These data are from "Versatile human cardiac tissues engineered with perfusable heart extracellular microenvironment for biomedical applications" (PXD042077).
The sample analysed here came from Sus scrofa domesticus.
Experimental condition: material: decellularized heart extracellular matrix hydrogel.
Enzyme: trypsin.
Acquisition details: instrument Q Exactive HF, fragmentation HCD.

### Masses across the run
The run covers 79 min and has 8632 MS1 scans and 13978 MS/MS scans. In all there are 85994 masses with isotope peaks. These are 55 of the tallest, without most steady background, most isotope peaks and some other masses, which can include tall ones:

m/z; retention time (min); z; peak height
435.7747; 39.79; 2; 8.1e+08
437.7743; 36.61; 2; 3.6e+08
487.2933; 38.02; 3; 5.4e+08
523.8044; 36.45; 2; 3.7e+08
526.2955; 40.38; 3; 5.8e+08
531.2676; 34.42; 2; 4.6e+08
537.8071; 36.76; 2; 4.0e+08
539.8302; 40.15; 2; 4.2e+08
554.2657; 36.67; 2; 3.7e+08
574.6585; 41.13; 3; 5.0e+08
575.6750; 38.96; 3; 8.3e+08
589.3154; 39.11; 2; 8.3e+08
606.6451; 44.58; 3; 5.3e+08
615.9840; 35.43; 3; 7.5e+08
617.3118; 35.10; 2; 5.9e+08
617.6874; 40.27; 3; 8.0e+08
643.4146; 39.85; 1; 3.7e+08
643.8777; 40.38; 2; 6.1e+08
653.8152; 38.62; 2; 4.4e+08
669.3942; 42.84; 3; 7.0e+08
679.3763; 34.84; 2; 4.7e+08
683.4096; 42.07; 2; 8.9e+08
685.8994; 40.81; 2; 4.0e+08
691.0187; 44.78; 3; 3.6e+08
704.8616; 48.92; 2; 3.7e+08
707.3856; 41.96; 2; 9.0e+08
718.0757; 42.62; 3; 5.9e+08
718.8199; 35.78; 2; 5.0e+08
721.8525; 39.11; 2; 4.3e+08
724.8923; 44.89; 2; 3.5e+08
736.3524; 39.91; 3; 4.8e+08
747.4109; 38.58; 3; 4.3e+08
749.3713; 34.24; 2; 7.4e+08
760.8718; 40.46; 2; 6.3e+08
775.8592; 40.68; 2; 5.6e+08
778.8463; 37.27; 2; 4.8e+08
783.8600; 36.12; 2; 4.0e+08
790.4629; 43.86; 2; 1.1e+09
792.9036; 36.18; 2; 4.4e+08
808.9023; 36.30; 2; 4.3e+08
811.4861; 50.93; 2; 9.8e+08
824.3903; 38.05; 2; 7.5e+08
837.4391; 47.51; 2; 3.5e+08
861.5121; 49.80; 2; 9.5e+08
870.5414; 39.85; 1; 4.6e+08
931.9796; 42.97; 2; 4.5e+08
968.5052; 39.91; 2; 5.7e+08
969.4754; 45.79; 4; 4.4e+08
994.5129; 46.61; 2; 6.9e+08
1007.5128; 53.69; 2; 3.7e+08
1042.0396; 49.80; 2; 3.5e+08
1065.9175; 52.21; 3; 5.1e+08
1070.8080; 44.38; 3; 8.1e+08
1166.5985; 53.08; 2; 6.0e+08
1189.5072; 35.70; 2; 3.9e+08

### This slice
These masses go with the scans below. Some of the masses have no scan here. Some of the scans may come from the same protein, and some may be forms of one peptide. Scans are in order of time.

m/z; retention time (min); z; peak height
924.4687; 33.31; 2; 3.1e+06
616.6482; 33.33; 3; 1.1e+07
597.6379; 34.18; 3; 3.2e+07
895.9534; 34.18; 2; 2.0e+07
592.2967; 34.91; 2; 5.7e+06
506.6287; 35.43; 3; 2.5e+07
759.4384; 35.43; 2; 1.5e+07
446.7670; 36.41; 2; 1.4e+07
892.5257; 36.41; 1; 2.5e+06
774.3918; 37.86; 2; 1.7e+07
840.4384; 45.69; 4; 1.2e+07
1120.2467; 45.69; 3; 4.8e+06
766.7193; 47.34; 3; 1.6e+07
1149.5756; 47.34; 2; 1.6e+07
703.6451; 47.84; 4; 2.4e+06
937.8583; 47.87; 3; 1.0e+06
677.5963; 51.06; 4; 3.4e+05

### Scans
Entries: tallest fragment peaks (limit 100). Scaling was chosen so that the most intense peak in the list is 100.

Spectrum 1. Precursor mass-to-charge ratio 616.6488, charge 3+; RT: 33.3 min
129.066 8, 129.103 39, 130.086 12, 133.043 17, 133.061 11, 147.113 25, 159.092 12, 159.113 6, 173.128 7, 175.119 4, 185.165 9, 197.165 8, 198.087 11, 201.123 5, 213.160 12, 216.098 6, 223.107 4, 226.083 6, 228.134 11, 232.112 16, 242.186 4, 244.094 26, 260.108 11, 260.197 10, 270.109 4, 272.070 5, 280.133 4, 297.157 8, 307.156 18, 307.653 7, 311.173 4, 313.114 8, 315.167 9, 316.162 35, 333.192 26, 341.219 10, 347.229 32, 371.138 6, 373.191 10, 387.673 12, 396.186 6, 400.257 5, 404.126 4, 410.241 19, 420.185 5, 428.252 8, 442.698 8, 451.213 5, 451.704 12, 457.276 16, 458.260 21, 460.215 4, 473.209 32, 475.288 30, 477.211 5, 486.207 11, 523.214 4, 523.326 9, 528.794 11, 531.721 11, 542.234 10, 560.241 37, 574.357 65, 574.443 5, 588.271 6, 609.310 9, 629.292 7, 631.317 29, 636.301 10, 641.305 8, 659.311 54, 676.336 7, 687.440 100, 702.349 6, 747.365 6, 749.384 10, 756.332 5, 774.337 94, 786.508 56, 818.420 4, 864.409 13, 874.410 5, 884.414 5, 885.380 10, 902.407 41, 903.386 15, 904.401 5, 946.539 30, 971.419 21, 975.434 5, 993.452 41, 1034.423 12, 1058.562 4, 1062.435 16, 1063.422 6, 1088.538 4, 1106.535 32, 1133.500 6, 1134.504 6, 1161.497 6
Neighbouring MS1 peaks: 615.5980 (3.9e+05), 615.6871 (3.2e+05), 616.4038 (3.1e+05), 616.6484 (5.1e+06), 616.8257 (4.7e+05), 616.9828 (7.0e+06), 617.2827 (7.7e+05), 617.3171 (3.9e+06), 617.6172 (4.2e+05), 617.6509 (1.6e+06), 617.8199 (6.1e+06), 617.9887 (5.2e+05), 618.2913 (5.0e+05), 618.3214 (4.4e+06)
Matched peaks:
| m/z | ion |
|---|---|
| 147.11 | y1 +K |
| 260.20 | y2 +I |
| 347.23 | y3 +S |
| 475.29 | y4 +Q |
| 574.36 | y5 +V |
| 687.44 | y6 +L |
| 786.51 | y7 +V |
| 946.54 | y8 +C[Carbamidomethyl] |
| 473.21 | b5 |
| 560.24 | b6 +S |
| 659.31 | b7 +V |
| 774.34 | b8 +D |
| 387.67 | b8^2 |
| 451.70 | b9^2 +Q |
| 1062.44 | b10 +C[Carbamidomethyl] |
| 531.72 | b10^2 |
| 1161.50 | b11 +V |
| 129.10 | y1-H2O |
| 130.09 | y1-NH3 |
| 242.19 | y2-H2O |
| 457.28 | y4-H2O |
| 458.26 | y4-NH3 |
| 528.79 | y9-H2O^2 |
| 542.23 | b6-H2O |
| 641.31 | b7-H2O |
| 756.33 | b8-H2O |
| 442.70 | b9-H2O^2 |
| 631.32 | a7 |
| 1133.50 | a11 |
| 173.13 | internal-SI-CO |
| 185.17 | internal-VL-CO |
| 198.09 | internal-QS-H2O |
| 201.12 | internal-SI |
| 213.16 | internal-VL |
| 216.10 | internal-QS |
| 228.13 | internal-VQ |
| 232.11 | internal-C[Carbamidomethyl]V-CO |
| 244.09 | internal-DQ |
| 260.11 | internal-C[Carbamidomethyl]V |
| 297.16 | internal-VQS-H2O |
| 315.17 | internal-VQS |
| 341.22 | internal-LVQ |
| 373.19 | internal-C[Carbamidomethyl]VL |
| 404.13 | internal-DQC[Carbamidomethyl] |
| 428.25 | internal-LVQS |
| 133.04 | imm. C(cam) |
| 1134.50 | a11 iso1 |
First choice: GSRGDSVDQC[Carbamidomethyl]VLVQSIK
Confidence: very strong
Protein: a variant or close relative of Collagen alpha-3(VI) chain (COL6A3, A0A8D0XST9)

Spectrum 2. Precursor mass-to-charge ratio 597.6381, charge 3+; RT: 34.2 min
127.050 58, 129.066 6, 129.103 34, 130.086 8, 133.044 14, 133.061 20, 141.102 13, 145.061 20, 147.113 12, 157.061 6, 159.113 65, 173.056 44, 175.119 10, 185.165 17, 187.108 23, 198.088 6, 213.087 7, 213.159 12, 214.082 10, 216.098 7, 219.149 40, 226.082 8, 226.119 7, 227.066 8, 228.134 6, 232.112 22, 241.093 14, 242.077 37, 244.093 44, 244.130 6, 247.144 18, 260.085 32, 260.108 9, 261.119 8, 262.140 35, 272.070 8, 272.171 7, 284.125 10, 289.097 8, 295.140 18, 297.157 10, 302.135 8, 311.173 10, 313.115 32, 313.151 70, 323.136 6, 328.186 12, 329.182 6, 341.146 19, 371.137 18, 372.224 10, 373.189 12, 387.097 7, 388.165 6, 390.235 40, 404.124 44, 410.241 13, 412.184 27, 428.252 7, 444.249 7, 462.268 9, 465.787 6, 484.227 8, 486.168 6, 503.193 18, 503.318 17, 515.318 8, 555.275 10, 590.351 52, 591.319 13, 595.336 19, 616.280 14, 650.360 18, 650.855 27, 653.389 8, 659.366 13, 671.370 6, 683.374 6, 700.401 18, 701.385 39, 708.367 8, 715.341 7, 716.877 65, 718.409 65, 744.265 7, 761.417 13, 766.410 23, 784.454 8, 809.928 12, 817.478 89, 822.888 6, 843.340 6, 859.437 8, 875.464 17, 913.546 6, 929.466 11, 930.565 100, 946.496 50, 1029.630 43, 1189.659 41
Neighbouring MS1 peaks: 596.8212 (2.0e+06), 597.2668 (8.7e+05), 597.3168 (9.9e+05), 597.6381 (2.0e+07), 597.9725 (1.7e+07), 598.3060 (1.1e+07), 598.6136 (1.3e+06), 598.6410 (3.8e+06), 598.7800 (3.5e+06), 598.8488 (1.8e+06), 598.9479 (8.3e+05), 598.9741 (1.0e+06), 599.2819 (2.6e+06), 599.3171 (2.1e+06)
Matched peaks:
| m/z | ion |
|---|---|
| 147.11 | y1 +K |
| 262.14 | y2 +D |
| 390.24 | y3 +K |
| 503.32 | y4 +I |
| 590.35 | y5 +S |
| 718.41 | y6 +Q |
| 817.48 | y7 +V |
| 930.57 | y8 +L |
| 465.79 | y8^2 |
| 1029.63 | y9 +V |
| 515.32 | y9^2 |
| 1189.66 | y10 +C[Carbamidomethyl] |
| 595.34 | y10^2 |
| 659.37 | y11^2 +Q |
| 716.88 | y12^2 +D |
| 766.41 | y13^2 +V |
| 809.93 | y14^2 +S |
| 173.06 | b2 +GD |
| 260.09 | b3 +S |
| 129.10 | y1-H2O |
| 130.09 | y1-NH3 |
| 244.13 | y2-H2O |
| 372.22 | y3-H2O |
| 187.11 | y3-NH3^2 |
| 700.40 | y6-H2O |
| 701.39 | y6-NH3 |
| 650.36 | y11-H2O^2 |
| 650.86 | y11-NH3^2 |
| 708.37 | y12-NH3^2 |
| 242.08 | b3-H2O |
| 341.15 | b4-H2O |
| 744.27 | b7-H2O |
| 145.06 | a2 |
| 185.17 | internal-VL-CO |
| 198.09 | internal-QS-H2O |
| 213.16 | internal-VL |
| 216.10 | internal-QS |
| 228.13 | internal-VQ |
| 232.11 | internal-C[Carbamidomethyl]V-CO |
| 244.09 | internal-DQ |
| 260.11 | internal-C[Carbamidomethyl]V |
| 284.13 | internal-DSV-H2O |
| 289.10 | internal-QC[Carbamidomethyl] |
| 302.14 | internal-DSV |
| 311.17 | internal-QSI-H2O |
| 329.18 | internal-QSI |
| 373.19 | internal-C[Carbamidomethyl]VL |
| 388.17 | internal-QC[Carbamidomethyl]V |
| 404.12 | internal-DQC[Carbamidomethyl] |
| 428.25 | internal-LVQS |
| 444.25 | internal-SIKD |
| 503.19 | internal-VDQC[Carbamidomethyl] |
| 133.04 | imm. C(cam) |
First choice: GDSVDQC[Carbamidomethyl]VLVQSIKDK
Confidence: very strong
Protein: a variant or close relative of Collagen alpha-3(VI) chain (COL6A3, A0A8D0XST9)

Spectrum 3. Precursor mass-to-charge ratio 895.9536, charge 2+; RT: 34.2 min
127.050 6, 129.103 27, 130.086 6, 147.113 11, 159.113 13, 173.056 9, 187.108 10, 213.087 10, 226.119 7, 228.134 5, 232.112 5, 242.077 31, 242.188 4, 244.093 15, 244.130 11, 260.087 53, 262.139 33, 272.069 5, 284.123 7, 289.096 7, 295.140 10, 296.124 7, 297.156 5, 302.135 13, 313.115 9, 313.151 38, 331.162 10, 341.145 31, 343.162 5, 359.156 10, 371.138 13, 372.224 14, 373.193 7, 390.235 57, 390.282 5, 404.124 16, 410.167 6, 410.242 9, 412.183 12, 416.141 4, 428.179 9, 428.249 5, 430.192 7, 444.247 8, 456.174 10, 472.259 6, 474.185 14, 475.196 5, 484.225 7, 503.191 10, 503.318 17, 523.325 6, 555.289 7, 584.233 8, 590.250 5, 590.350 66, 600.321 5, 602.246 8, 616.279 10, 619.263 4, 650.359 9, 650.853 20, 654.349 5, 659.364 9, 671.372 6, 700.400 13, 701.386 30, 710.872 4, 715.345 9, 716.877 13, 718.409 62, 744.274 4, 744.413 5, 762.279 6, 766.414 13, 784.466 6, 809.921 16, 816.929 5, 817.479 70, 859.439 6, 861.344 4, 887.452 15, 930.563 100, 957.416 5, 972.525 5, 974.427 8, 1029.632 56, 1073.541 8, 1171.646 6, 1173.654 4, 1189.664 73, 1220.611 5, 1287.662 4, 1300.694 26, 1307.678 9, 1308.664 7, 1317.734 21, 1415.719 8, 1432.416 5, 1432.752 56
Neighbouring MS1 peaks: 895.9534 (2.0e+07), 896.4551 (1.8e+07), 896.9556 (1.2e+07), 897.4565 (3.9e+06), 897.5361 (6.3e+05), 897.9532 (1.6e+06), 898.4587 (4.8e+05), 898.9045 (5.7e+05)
The same neutral mass as scan 2, at another charge and at about the same time. The peaks in common include scan 2's y7, y8, y9, y10, y11^2, y12^2, y13^2 and y14^2.
Matched peaks:
| m/z | ion |
|---|---|
| 147.11 | y1 +K |
| 262.14 | y2 +D |
| 390.24 | y3 +K |
| 503.32 | y4 +I |
| 590.35 | y5 +S |
| 718.41 | y6 +Q |
| 817.48 | y7 +V |
| 930.56 | y8 +L |
| 1029.63 | y9 +V |
| 1189.66 | y10 +C[Carbamidomethyl] |
| 1317.73 | y11 +Q |
| 659.36 | y11^2 |
| 1432.75 | y12 +D |
| 716.88 | y12^2 |
| 766.41 | y13^2 +V |
| 809.92 | y14^2 +S |
| 173.06 | b2 +GD |
| 260.09 | b3 +S |
| 359.16 | b4 +V |
| 474.19 | b5 +D |
| 602.25 | b6 +Q |
| 762.28 | b7 +C[Carbamidomethyl] |
| 861.34 | b8 +V |
| 974.43 | b9 +L |
| 129.10 | y1-H2O |
| 130.09 | y1-NH3 |
| 244.13 | y2-H2O |
| 372.22 | y3-H2O |
| 700.40 | y6-H2O |
| 701.39 | y6-NH3 |
| 1171.65 | y10-H2O |
| 1300.69 | y11-NH3 |
| 650.36 | y11-H2O^2 |
| 650.85 | y11-NH3^2 |
| 1415.72 | y12-NH3 |
| 242.08 | b3-H2O |
| 341.15 | b4-H2O |
| 456.17 | b5-H2O |
| 584.23 | b6-H2O |
| 744.27 | b7-H2O |
| 331.16 | a4 |
| 887.45 | prec-NH3^2 |
| 159.11 | internal-SV-CO |
| 187.11 | internal-SV |
| 228.13 | internal-VQ |
| 242.19 | internal-IK |
| 244.09 | internal-DQ |
| 284.12 | internal-DSV-H2O |
| 289.10 | internal-QC[Carbamidomethyl] |
| 302.14 | internal-DSV |
| 343.16 | internal-VDQ |
| 373.19 | internal-C[Carbamidomethyl]VL |
| 404.12 | internal-DQC[Carbamidomethyl] |
| 428.25 | internal-LVQS |
| 430.19 | internal-SVDQ |
| 444.25 | internal-SIKD |
| 472.26 | internal-C[Carbamidomethyl]VLV |
| 503.19 | internal-VDQC[Carbamidomethyl] |
First choice: GDSVDQC[Carbamidomethyl]VLVQSIKDK
Confidence: very strong
Protein: a variant or close relative of Collagen alpha-3(VI) chain (COL6A3, A0A8D0XST9)

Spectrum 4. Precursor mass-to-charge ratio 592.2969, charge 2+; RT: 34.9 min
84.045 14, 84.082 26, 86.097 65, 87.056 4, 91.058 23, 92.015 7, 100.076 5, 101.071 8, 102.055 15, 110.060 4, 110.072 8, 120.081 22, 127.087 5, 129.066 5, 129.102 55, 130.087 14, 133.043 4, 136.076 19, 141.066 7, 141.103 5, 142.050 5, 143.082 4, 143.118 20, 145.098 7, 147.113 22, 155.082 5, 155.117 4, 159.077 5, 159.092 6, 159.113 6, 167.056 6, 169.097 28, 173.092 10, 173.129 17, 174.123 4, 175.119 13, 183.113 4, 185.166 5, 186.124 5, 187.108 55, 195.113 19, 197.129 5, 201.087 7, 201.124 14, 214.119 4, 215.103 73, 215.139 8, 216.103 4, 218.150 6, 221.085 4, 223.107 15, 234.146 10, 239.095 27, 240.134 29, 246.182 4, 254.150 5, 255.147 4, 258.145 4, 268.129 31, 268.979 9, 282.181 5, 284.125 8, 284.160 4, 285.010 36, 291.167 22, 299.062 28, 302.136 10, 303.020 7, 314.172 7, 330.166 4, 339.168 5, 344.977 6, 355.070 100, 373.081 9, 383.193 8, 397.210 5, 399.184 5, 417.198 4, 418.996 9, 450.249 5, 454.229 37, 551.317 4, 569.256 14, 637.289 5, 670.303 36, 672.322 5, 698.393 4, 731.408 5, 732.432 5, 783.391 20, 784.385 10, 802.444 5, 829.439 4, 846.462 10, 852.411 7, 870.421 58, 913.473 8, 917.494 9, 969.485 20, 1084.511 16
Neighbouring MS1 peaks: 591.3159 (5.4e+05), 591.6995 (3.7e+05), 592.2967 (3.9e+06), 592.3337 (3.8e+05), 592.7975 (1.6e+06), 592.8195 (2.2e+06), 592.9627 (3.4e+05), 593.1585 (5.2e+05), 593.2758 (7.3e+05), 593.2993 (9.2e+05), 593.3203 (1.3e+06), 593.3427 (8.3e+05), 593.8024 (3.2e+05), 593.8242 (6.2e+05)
Matched peaks:
| m/z | ion |
|---|---|
| 147.11 | y1 +K |
| 234.15 | y2 +S |
| 291.17 | y3 +G |
| 454.23 | y4 +Y |
| 569.26 | y5 +D |
| 670.30 | y6 +T |
| 783.39 | y7 +L |
| 870.42 | y8 +S |
| 969.49 | y9 +V |
| 1084.51 | y10 +D |
| 215.10 | b2 +VD |
| 314.17 | b3 +V |
| 129.10 | y1-H2O |
| 130.09 | y1-NH3 |
| 852.41 | y8-H2O |
| 383.19 | b4-H2O |
| 187.11 | a2 |
| 284.13 | internal-DVS-H2O |
| 302.14 | internal-DVS |
| 330.17 | internal-LTD |
| 417.20 | internal-SLTD |
| 84.08 | imm. K-NH3 |
| 86.10 | imm. L/I |
| 136.08 | imm. Y |
First choice: VDVSLTDYGSK
Confidence: very strong
Protein: a variant or close relative of Collagen alpha-3(VI) chain (COL6A3, A0A8D0XST9)

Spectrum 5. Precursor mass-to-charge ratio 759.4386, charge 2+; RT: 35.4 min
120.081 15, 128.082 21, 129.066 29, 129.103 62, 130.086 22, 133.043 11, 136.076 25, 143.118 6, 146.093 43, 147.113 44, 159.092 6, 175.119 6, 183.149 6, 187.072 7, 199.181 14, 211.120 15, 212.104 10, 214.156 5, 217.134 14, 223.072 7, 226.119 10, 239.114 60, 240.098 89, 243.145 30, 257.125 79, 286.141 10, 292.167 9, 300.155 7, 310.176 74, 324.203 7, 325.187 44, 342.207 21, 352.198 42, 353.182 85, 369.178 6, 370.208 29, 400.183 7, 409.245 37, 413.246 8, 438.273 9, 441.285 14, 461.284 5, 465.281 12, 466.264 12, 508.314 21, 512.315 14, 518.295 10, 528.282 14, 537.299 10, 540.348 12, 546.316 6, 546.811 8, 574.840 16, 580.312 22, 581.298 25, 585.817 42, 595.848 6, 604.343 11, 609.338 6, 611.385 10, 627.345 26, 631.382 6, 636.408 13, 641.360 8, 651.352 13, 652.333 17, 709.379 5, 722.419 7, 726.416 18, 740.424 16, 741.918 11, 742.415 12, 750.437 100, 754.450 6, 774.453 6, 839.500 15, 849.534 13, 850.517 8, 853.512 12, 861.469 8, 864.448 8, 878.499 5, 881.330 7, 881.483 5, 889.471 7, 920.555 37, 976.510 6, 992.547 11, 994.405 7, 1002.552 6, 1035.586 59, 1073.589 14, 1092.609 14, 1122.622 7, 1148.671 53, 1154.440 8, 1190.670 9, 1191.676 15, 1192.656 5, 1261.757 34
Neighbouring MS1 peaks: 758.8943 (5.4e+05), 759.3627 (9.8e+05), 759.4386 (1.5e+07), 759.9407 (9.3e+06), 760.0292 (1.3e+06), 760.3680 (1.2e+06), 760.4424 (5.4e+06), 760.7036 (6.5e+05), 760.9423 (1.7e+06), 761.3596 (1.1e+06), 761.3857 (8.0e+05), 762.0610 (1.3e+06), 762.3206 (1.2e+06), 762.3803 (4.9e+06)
Matched peaks:
| m/z | ion |
|---|---|
| 147.11 | y1 +K |
| 310.18 | y2 +Y |
| 409.25 | y3 +V |
| 508.31 | y4 +V |
| 636.41 | y5 +K |
| 920.56 | y8 +AVN |
| 1035.59 | y9 +D |
| 518.30 | y9^2 |
| 1148.67 | y10 +I |
| 574.84 | y10^2 |
| 1261.76 | y11 +I |
| 631.38 | y11^2 |
| 257.13 | b2 +QQ |
| 370.21 | b3 +I |
| 129.10 | y1-H2O |
| 130.09 | y1-NH3 |
| 292.17 | y2-H2O |
| 239.11 | b2-H2O |
| 240.10 | b2-NH3 |
| 352.20 | b3-H2O |
| 353.18 | b3-NH3 |
| 465.28 | b4-H2O |
| 466.26 | b4-NH3 |
| 580.31 | b5-H2O |
| 581.30 | b5-NH3 |
| 651.35 | b6-H2O |
| 652.33 | b6-NH3 |
| 992.55 | b9-H2O |
| 1092.61 | b10-NH3 |
| 546.32 | b10-H2O^2 |
| 546.81 | b10-NH3^2 |
| 1191.68 | b11-NH3 |
| 595.85 | b11-H2O^2 |
| 187.07 | internal-DA |
| 243.15 | internal-NK |
| 286.14 | internal-DAV |
| 300.16 | internal-IDA |
| 400.18 | internal-DAVN |
| 441.29 | internal-VNKV |
| 136.08 | imm. Y |
First choice: QQIIDAVNKVVYK
Confidence: very strong
Protein: a variant or close relative of Collagen alpha-3(VI) chain (COL6A3, A0A8D0XST9)

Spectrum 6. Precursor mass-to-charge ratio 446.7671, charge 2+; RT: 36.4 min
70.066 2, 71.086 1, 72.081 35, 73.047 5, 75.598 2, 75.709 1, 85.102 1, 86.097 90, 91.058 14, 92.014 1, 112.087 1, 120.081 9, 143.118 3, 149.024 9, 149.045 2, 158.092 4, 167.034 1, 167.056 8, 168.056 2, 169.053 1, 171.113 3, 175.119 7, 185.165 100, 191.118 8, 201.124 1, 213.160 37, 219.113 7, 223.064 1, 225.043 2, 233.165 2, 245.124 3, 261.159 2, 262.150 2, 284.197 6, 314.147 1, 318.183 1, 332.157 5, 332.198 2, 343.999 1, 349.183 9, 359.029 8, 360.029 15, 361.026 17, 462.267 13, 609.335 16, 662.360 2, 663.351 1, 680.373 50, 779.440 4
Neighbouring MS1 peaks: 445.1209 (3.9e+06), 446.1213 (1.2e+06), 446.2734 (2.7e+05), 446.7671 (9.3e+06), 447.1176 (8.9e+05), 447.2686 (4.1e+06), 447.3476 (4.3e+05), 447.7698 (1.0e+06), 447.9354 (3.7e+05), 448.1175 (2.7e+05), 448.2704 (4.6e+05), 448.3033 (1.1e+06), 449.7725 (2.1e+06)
Matched peaks:
| m/z | ion |
|---|---|
| 175.12 | y1 +R |
| 262.15 | y2 +S |
| 349.18 | y3 +S |
| 462.27 | y4 +L |
| 609.34 | y5 +F |
| 680.37 | y6 +A |
| 779.44 | y7 +V |
| 213.16 | b2 +LV |
| 284.20 | b3 +A |
| 158.09 | y1-NH3 |
| 245.12 | y2-NH3 |
| 332.16 | y3-NH3 |
| 662.36 | y6-H2O |
| 663.35 | y6-NH3 |
| 185.17 | a2 |
| 143.12 | internal-VA-CO |
| 171.11 | internal-VA |
| 191.12 | internal-AF-CO |
| 201.12 | internal-LS |
| 219.11 | internal-AF |
| 233.17 | internal-FL-CO |
| 261.16 | internal-FL |
| 318.18 | internal-VAF |
| 332.20 | internal-AFL |
| 72.08 | imm. V |
| 86.10 | imm. L/I |
| 112.09 | imm. R-NH3 |
| 120.08 | imm. F |
First choice: LVAFLSSR
Confidence: very strong
Protein: a variant or close relative of Collagen alpha-3(VI) chain (COL6A3, A0A8D0XST9)

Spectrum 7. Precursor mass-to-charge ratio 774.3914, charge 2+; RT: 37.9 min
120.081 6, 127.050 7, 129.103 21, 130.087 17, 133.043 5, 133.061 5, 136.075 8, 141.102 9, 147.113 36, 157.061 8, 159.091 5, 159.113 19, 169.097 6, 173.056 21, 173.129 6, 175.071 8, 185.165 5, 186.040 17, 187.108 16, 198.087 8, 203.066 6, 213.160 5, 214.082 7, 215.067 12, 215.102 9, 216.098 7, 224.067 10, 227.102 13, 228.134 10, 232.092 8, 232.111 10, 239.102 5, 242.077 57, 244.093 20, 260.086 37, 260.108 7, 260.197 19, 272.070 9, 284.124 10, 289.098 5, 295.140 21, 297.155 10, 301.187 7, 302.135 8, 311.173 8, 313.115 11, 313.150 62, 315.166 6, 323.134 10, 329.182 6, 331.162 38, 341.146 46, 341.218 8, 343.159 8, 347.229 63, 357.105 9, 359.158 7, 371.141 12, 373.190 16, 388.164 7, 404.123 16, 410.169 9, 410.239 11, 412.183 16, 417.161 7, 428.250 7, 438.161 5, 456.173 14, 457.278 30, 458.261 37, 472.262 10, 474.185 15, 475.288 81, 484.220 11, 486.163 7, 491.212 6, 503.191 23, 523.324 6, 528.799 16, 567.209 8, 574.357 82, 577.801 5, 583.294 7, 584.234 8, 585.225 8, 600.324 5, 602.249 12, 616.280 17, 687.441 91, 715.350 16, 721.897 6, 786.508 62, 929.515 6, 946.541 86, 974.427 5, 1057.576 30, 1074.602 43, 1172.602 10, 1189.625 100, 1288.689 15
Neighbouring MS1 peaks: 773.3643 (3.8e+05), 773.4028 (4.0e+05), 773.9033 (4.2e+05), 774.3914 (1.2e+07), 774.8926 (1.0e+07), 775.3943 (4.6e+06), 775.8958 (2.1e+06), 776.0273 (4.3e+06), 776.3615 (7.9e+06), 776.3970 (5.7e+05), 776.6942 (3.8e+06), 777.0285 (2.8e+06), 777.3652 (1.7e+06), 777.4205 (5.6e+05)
Relative to scan 2, this peptide measures about 243.12 Da lighter. Recurring here: that scan's b2, b3 and y1. Moved by the same mass: that scan's y4 to 260.20 (y2 here), y5 to 347.23 (y3 here), y6 to 475.29 (y4 here), y7 to 574.36 (y5 here), y8 to 687.44 (y6 here).
Matched peaks:
| m/z | ion |
|---|---|
| 147.11 | y1 +K |
| 260.20 | y2 +I |
| 347.23 | y3 +S |
| 475.29 | y4 +Q |
| 574.36 | y5 +V |
| 687.44 | y6 +L |
| 786.51 | y7 +V |
| 946.54 | y8 +C[Carbamidomethyl] |
| 1074.60 | y9 +Q |
| 1189.63 | y10 +D |
| 1288.69 | y11 +V |
| 173.06 | b2 +GD |
| 260.09 | b3 +S |
| 359.16 | b4 +V |
| 474.19 | b5 +D |
| 974.43 | b9 |
| 129.10 | y1-H2O |
| 130.09 | y1-NH3 |
| 457.28 | y4-H2O |
| 458.26 | y4-NH3 |
| 929.52 | y8-NH3 |
| 1057.58 | y9-NH3 |
| 528.80 | y9-H2O^2 |
| 1172.60 | y10-NH3 |
| 242.08 | b3-H2O |
| 341.15 | b4-H2O |
| 456.17 | b5-H2O |
| 584.23 | b6-H2O |
| 232.09 | a3 |
| 331.16 | a4 |
| 159.11 | internal-SV-CO |
| 169.10 | internal-SV-H2O |
| 175.07 | internal-DS-CO |
| 185.17 | internal-VL-CO |
| 187.11 | internal-SV |
| 198.09 | internal-QS-H2O |
| 203.07 | internal-DS |
| 213.16 | internal-VL |
| 215.10 | internal-VD |
| 216.10 | internal-QS |
| 228.13 | internal-VQ |
| 232.11 | internal-C[Carbamidomethyl]V-CO |
| 244.09 | internal-DQ |
| 260.11 | internal-C[Carbamidomethyl]V |
| 284.12 | internal-DSV-H2O |
| 289.10 | internal-QC[Carbamidomethyl] |
| 297.16 | internal-VQS-H2O |
| 302.14 | internal-DSV |
| 311.17 | internal-QSI-H2O |
| 315.17 | internal-VQS |
| 329.18 | internal-QSI |
| 341.22 | internal-LVQ |
| 343.16 | internal-VDQ |
| 373.19 | internal-C[Carbamidomethyl]VL |
| 388.16 | internal-QC[Carbamidomethyl]V |
| 404.12 | internal-DQC[Carbamidomethyl] |
| 417.16 | internal-DSVD |
| 428.25 | internal-LVQS |
| 472.26 | internal-C[Carbamidomethyl]VLV |
| 503.19 | internal-VDQC[Carbamidomethyl] |
| 133.04 | imm. C(cam) |
First choice: GDSVDQC[Carbamidomethyl]VLVQSIK
Confidence: very strong
Protein: a variant or close relative of Collagen alpha-3(VI) chain (COL6A3, A0A8D0XST9)

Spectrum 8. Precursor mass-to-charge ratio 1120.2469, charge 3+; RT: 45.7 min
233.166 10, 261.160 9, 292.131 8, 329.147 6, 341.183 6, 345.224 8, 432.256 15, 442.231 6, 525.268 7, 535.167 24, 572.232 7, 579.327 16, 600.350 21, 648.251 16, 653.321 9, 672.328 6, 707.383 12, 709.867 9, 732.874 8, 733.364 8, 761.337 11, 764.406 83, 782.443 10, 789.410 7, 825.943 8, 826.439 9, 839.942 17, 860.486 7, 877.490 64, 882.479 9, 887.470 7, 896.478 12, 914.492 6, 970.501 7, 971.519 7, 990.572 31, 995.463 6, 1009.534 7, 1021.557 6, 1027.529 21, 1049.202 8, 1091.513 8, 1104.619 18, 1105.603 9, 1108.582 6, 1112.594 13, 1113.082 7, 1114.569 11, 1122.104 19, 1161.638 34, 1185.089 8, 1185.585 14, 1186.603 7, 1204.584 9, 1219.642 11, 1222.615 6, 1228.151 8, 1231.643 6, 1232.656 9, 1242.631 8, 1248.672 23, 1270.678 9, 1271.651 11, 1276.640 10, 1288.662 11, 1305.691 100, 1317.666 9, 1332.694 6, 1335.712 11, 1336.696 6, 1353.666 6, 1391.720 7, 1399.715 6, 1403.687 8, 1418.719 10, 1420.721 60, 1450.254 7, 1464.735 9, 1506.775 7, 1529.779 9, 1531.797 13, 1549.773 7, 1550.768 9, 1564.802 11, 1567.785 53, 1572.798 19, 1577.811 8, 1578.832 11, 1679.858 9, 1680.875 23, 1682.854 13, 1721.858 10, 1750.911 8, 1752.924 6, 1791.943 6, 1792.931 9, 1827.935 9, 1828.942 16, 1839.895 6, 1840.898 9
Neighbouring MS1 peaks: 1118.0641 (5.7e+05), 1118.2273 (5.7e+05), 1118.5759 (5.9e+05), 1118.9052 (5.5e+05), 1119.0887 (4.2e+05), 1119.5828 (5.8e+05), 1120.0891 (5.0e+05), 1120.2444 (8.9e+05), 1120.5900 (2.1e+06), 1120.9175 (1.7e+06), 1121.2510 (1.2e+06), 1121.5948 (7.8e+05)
Matched peaks:
| m/z | ion |
|---|---|
| 345.22 | y3 +AVR |
| 432.26 | y4 +S |
| 579.33 | y5 +F |
| 707.38 | y6 +Q |
| 764.41 | y7 +G |
| 877.49 | y8 +L |
| 990.57 | y9 +L |
| 1104.62 | y10 +N |
| 1161.64 | y11 +G |
| 1248.67 | y12 +S |
| 1305.69 | y13 +G |
| 1420.72 | y14 +D |
| 1567.79 | y15 +F |
| 1680.88 | y16 +L |
| 1827.94 | y17 +F |
| 1270.68 | y23^2 |
| 1399.72 | y25^2 +EE |
| 1450.25 | y26^2 +T |
| 1572.80 | y29^2 +SGT |
| 653.32 | b12^2 |
| 1418.72 | b13 +I |
| 709.87 | b13^2 |
| 1531.80 | b14 +L |
| 839.94 | b15^2 +F |
| 1791.94 | b16 +L |
| 896.48 | b16^2 |
| 1027.53 | b18^2 +FD |
| 1185.09 | b22^2 |
| 1231.64 | y12-NH3 |
| 1288.66 | y13-NH3 |
| 1403.69 | y14-NH3 |
| 1549.77 | y15-H2O |
| 1550.77 | y15-NH3 |
| 341.18 | b4-H2O |
| 442.23 | b5-H2O |
| 672.33 | b7-H2O |
| 887.47 | b16-H2O^2 |
| 1317.67 | b25-H2O^2 |
| 1114.57 | prec-NH3^3 |
| 233.17 | internal-LF-CO |
| 261.16 | internal-LF |
| 1185.59 | b22^2 iso1 |
| 1232.66 | y12-NH3 iso1 |
| 1828.94 | y17 iso1 |
First choice: TLSGTTEESKRDILFLFDGSGNLLGQFSAVR
Confidence: very strong
Protein: a variant or close relative of Collagen alpha-3(VI) chain (COL6A3, A0A8D0XST9)

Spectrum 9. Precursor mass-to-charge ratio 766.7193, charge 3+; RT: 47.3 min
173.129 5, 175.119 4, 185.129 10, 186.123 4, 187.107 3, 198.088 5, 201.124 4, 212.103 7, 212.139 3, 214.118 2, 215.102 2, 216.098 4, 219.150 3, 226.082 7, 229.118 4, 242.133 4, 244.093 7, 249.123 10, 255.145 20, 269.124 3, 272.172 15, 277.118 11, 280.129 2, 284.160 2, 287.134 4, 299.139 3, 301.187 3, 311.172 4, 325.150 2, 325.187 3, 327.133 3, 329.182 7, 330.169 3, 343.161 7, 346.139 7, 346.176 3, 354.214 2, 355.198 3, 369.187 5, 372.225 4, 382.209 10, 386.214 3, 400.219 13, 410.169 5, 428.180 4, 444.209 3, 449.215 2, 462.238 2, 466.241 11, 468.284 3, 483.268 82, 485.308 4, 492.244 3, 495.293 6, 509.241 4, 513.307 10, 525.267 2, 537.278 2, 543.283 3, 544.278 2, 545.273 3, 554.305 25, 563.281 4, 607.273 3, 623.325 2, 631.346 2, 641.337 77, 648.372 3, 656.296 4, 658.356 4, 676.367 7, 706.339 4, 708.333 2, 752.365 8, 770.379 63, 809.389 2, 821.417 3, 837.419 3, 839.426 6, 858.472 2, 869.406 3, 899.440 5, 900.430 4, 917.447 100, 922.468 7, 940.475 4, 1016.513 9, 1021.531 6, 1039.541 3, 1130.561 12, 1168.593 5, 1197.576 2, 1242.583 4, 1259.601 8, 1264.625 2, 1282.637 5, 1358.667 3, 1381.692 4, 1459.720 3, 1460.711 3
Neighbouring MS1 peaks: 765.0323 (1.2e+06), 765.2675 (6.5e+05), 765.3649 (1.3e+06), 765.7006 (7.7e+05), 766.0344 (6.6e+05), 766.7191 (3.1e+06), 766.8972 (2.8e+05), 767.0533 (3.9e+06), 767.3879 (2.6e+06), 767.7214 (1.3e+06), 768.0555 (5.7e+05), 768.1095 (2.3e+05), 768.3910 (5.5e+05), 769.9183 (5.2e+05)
Matched peaks:
| m/z | ion |
|---|---|
| 175.12 | y1 +R |
| 272.17 | y2 +P |
| 386.21 | y3 +N |
| 483.27 | y4 +P |
| 554.31 | y5 +A |
| 641.34 | y6 +S |
| 770.38 | y7 +E |
| 917.45 | y8 +F |
| 1016.51 | y9 +V |
| 1130.56 | y10 +N |
| 1259.60 | y11 +E |
| 1358.67 | y12 +V |
| 1459.72 | y13 +T |
| 185.13 | b2 +AL |
| 329.18 | b4 +GS |
| 400.22 | b5 +A |
| 513.31 | b6 +I |
| 676.37 | b7 +Y |
| 839.43 | b8 +Y |
| 940.48 | b9 +T |
| 1039.54 | b10 +V |
| 1168.59 | b11 +E |
| 1282.64 | b12 +N |
| 1381.69 | b13 +V |
| 255.15 | y2-NH3 |
| 369.19 | y3-NH3 |
| 466.24 | y4-NH3 |
| 537.28 | y5-NH3 |
| 623.33 | y6-H2O |
| 752.37 | y7-H2O |
| 899.44 | y8-H2O |
| 900.43 | y8-NH3 |
| 1242.58 | y11-NH3 |
| 311.17 | b4-H2O |
| 382.21 | b5-H2O |
| 495.29 | b6-H2O |
| 658.36 | b7-H2O |
| 821.42 | b8-H2O |
| 922.47 | b9-H2O |
| 1021.53 | b10-H2O |
| 1264.63 | b12-H2O |
| 301.19 | a4 |
| 372.23 | a5 |
| 485.31 | a6 |
| 648.37 | a7 |
| 173.13 | internal-TV-CO |
| 186.12 | internal-NV-CO |
| 198.09 | internal-GSA-H2O |
| 201.12 | internal-TV |
| 212.10 | internal-PN |
| 214.12 | internal-NV |
| 216.10 | internal-GSA |
| 226.08 | internal-EN-H2O |
| 229.12 | internal-VE |
| 244.09 | internal-EN |
| 249.12 | internal-FE-CO |
| 277.12 | internal-FE |
| 299.14 | internal-YY-CO |
| 325.15 | internal-VEN-H2O |
| 327.13 | internal-YY |
| 343.16 | internal-VEN |
| 410.17 | internal-YYT-H2O |
| 428.18 | internal-YYT |
| 444.21 | internal-TVEN |
| 1460.71 | y13 iso1 |
First choice: ALGSAIYYTVENVFESAPNPR
Confidence: very strong
Protein: a variant or close relative of Collagen alpha-3(VI) chain (COL6A3, A0A8D0XST9)

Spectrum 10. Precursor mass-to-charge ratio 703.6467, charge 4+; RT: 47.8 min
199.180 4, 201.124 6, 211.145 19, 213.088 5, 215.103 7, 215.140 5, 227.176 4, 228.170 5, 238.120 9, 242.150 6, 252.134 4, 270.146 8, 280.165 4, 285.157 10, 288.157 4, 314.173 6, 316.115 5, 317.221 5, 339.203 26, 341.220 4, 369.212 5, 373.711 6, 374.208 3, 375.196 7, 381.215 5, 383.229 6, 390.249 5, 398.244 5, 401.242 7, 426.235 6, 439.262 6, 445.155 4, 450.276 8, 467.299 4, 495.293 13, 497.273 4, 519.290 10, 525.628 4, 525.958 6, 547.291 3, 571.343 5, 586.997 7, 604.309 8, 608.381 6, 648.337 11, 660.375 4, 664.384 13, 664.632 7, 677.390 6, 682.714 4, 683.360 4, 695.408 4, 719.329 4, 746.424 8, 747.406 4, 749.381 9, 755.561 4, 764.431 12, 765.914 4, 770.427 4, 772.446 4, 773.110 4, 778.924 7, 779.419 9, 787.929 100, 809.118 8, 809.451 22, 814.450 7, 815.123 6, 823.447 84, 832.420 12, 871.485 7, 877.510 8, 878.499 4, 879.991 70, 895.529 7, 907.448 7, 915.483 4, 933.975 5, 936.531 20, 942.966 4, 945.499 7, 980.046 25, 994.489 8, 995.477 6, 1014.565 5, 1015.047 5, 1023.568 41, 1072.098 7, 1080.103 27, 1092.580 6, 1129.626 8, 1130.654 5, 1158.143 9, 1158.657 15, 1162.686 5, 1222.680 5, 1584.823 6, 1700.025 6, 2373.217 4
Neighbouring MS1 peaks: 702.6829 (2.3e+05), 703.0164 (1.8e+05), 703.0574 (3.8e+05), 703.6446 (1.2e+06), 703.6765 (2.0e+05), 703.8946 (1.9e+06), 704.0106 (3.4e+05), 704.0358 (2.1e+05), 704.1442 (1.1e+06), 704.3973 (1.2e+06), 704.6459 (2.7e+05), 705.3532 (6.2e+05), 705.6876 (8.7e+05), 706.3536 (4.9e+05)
Matched peaks:
| m/z | ion |
|---|---|
| 390.25 | y3 +SKR |
| 519.29 | y4 +E |
| 648.34 | y5 +E |
| 749.38 | y6 +T |
| 375.20 | y6^2 |
| 907.45 | y8 +GT |
| 994.49 | y9 +S |
| 787.93 | y14^2 |
| 525.63 | y14^3 |
| 823.45 | y15^2 +A |
| 879.99 | y16^2 +L |
| 587.00 | y16^3 |
| 936.53 | y17^2 +L |
| 980.05 | y18^2 +S |
| 1023.57 | y19^2 +S |
| 682.71 | y19^3 |
| 1080.10 | y20^2 +L |
| 1129.63 | y21^2 +V |
| 1158.14 | y22^2 +G |
| 772.45 | y22^3 |
| 815.12 | y23^3 +Q |
| 369.21 | b4 |
| 497.27 | b5 +Q |
| 832.42 | y7-H2O |
| 778.92 | y14-H2O^2 |
| 779.42 | y14-NH3^2 |
| 814.45 | y15-H2O^2 |
| 871.49 | y16-NH3^2 |
| 1014.57 | y19-H2O^2 |
| 1015.05 | y19-NH3^2 |
| 238.12 | b3-H2O |
| 341.22 | a4 |
| 199.18 | internal-LL-CO |
| 201.12 | internal-LS |
| 211.15 | internal-PL |
| 215.14 | internal-TL |
| 227.18 | internal-LL |
| 242.15 | internal-LQ |
| 270.15 | internal-LSS-H2O |
| 285.16 | internal-QGV |
| 288.16 | internal-LSS |
| 339.20 | internal-PLQ |
| 398.24 | internal-LQGV |
| 401.24 | internal-LSSL |
| 426.24 | internal-SPLQ |
| 495.29 | internal-PLQGV |
| 608.38 | internal-PLQGVL |
First choice: ASPLQGVLSSLLAPLRTLSGTTEESKR
Confidence: very strong
Protein: a variant or close relative of Collagen alpha-3(VI) chain (COL6A3, A0A8D0XST9)

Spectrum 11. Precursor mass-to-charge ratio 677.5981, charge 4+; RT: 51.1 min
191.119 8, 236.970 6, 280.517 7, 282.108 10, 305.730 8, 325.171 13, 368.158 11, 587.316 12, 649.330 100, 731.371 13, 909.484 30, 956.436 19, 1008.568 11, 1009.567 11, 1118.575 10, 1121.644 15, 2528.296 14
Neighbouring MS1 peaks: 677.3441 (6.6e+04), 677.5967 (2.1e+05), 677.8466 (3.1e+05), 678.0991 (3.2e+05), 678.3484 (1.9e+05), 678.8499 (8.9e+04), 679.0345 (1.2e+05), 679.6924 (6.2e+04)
Matched peaks:
| m/z | ion |
|---|---|
| 649.33 | y5 |
| 325.17 | y5^2 |
| 909.48 | y7 +FI |
| 1008.57 | y8 +V |
| 1121.64 | y9 +L |
| 956.44 | b9 |
| 368.16 | b4-NH3 |
| 1009.57 | y8 iso1 |
First choice: AANQAELEEIAFDPSLVFIPTEFR
Confidence: weak
Protein: a variant or close relative of Collagen alpha-3(VI) chain (COL6A3, A0A8D0XST9), if the peptide is right

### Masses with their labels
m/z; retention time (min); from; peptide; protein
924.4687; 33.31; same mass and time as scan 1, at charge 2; GSRGDSVDQC[Carbamidomethyl]VLVQSIK; a variant or close relative of COL6A3
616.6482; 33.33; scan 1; GSRGDSVDQC[Carbamidomethyl]VLVQSIK; a variant or close relative of COL6A3
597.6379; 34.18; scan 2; GDSVDQC[Carbamidomethyl]VLVQSIKDK; a variant or close relative of COL6A3
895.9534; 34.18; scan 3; GDSVDQC[Carbamidomethyl]VLVQSIKDK; a variant or close relative of COL6A3
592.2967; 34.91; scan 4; VDVSLTDYGSK; a variant or close relative of COL6A3
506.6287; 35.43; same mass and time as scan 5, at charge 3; QQIIDAVNKVVYK; a variant or close relative of COL6A3
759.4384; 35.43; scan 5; QQIIDAVNKVVYK; a variant or close relative of COL6A3
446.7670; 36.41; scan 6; LVAFLSSR; a variant or close relative of COL6A3
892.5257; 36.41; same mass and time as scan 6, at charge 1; LVAFLSSR; a variant or close relative of COL6A3
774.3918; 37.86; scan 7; GDSVDQC[Carbamidomethyl]VLVQSIK; a variant or close relative of COL6A3
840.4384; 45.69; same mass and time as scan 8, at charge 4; TLSGTTEESKRDILFLFDGSGNLLGQFSAVR; a variant or close relative of COL6A3
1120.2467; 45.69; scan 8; TLSGTTEESKRDILFLFDGSGNLLGQFSAVR; a variant or close relative of COL6A3
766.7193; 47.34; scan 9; ALGSAIYYTVENVFESAPNPR; a variant or close relative of COL6A3
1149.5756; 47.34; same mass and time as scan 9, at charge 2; ALGSAIYYTVENVFESAPNPR; a variant or close relative of COL6A3
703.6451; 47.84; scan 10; ASPLQGVLSSLLAPLRTLSGTTEESKR; a variant or close relative of COL6A3
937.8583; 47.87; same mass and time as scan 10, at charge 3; ASPLQGVLSSLLAPLRTLSGTTEESKR; a variant or close relative of COL6A3
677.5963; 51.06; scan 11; AANQAELEEIAFDPSLVFIPTEFR (uncertain); a variant or close relative of COL6A3, if the peptide is right

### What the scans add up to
- Scans 1, 2, 3, 4, 5, 6, 7, 8, 9 and 10: 9 peptides of Collagen alpha-3(VI) chain (COL6A3, A0A8D0XST9) or of its close relatives. Scan 11 may belong here too.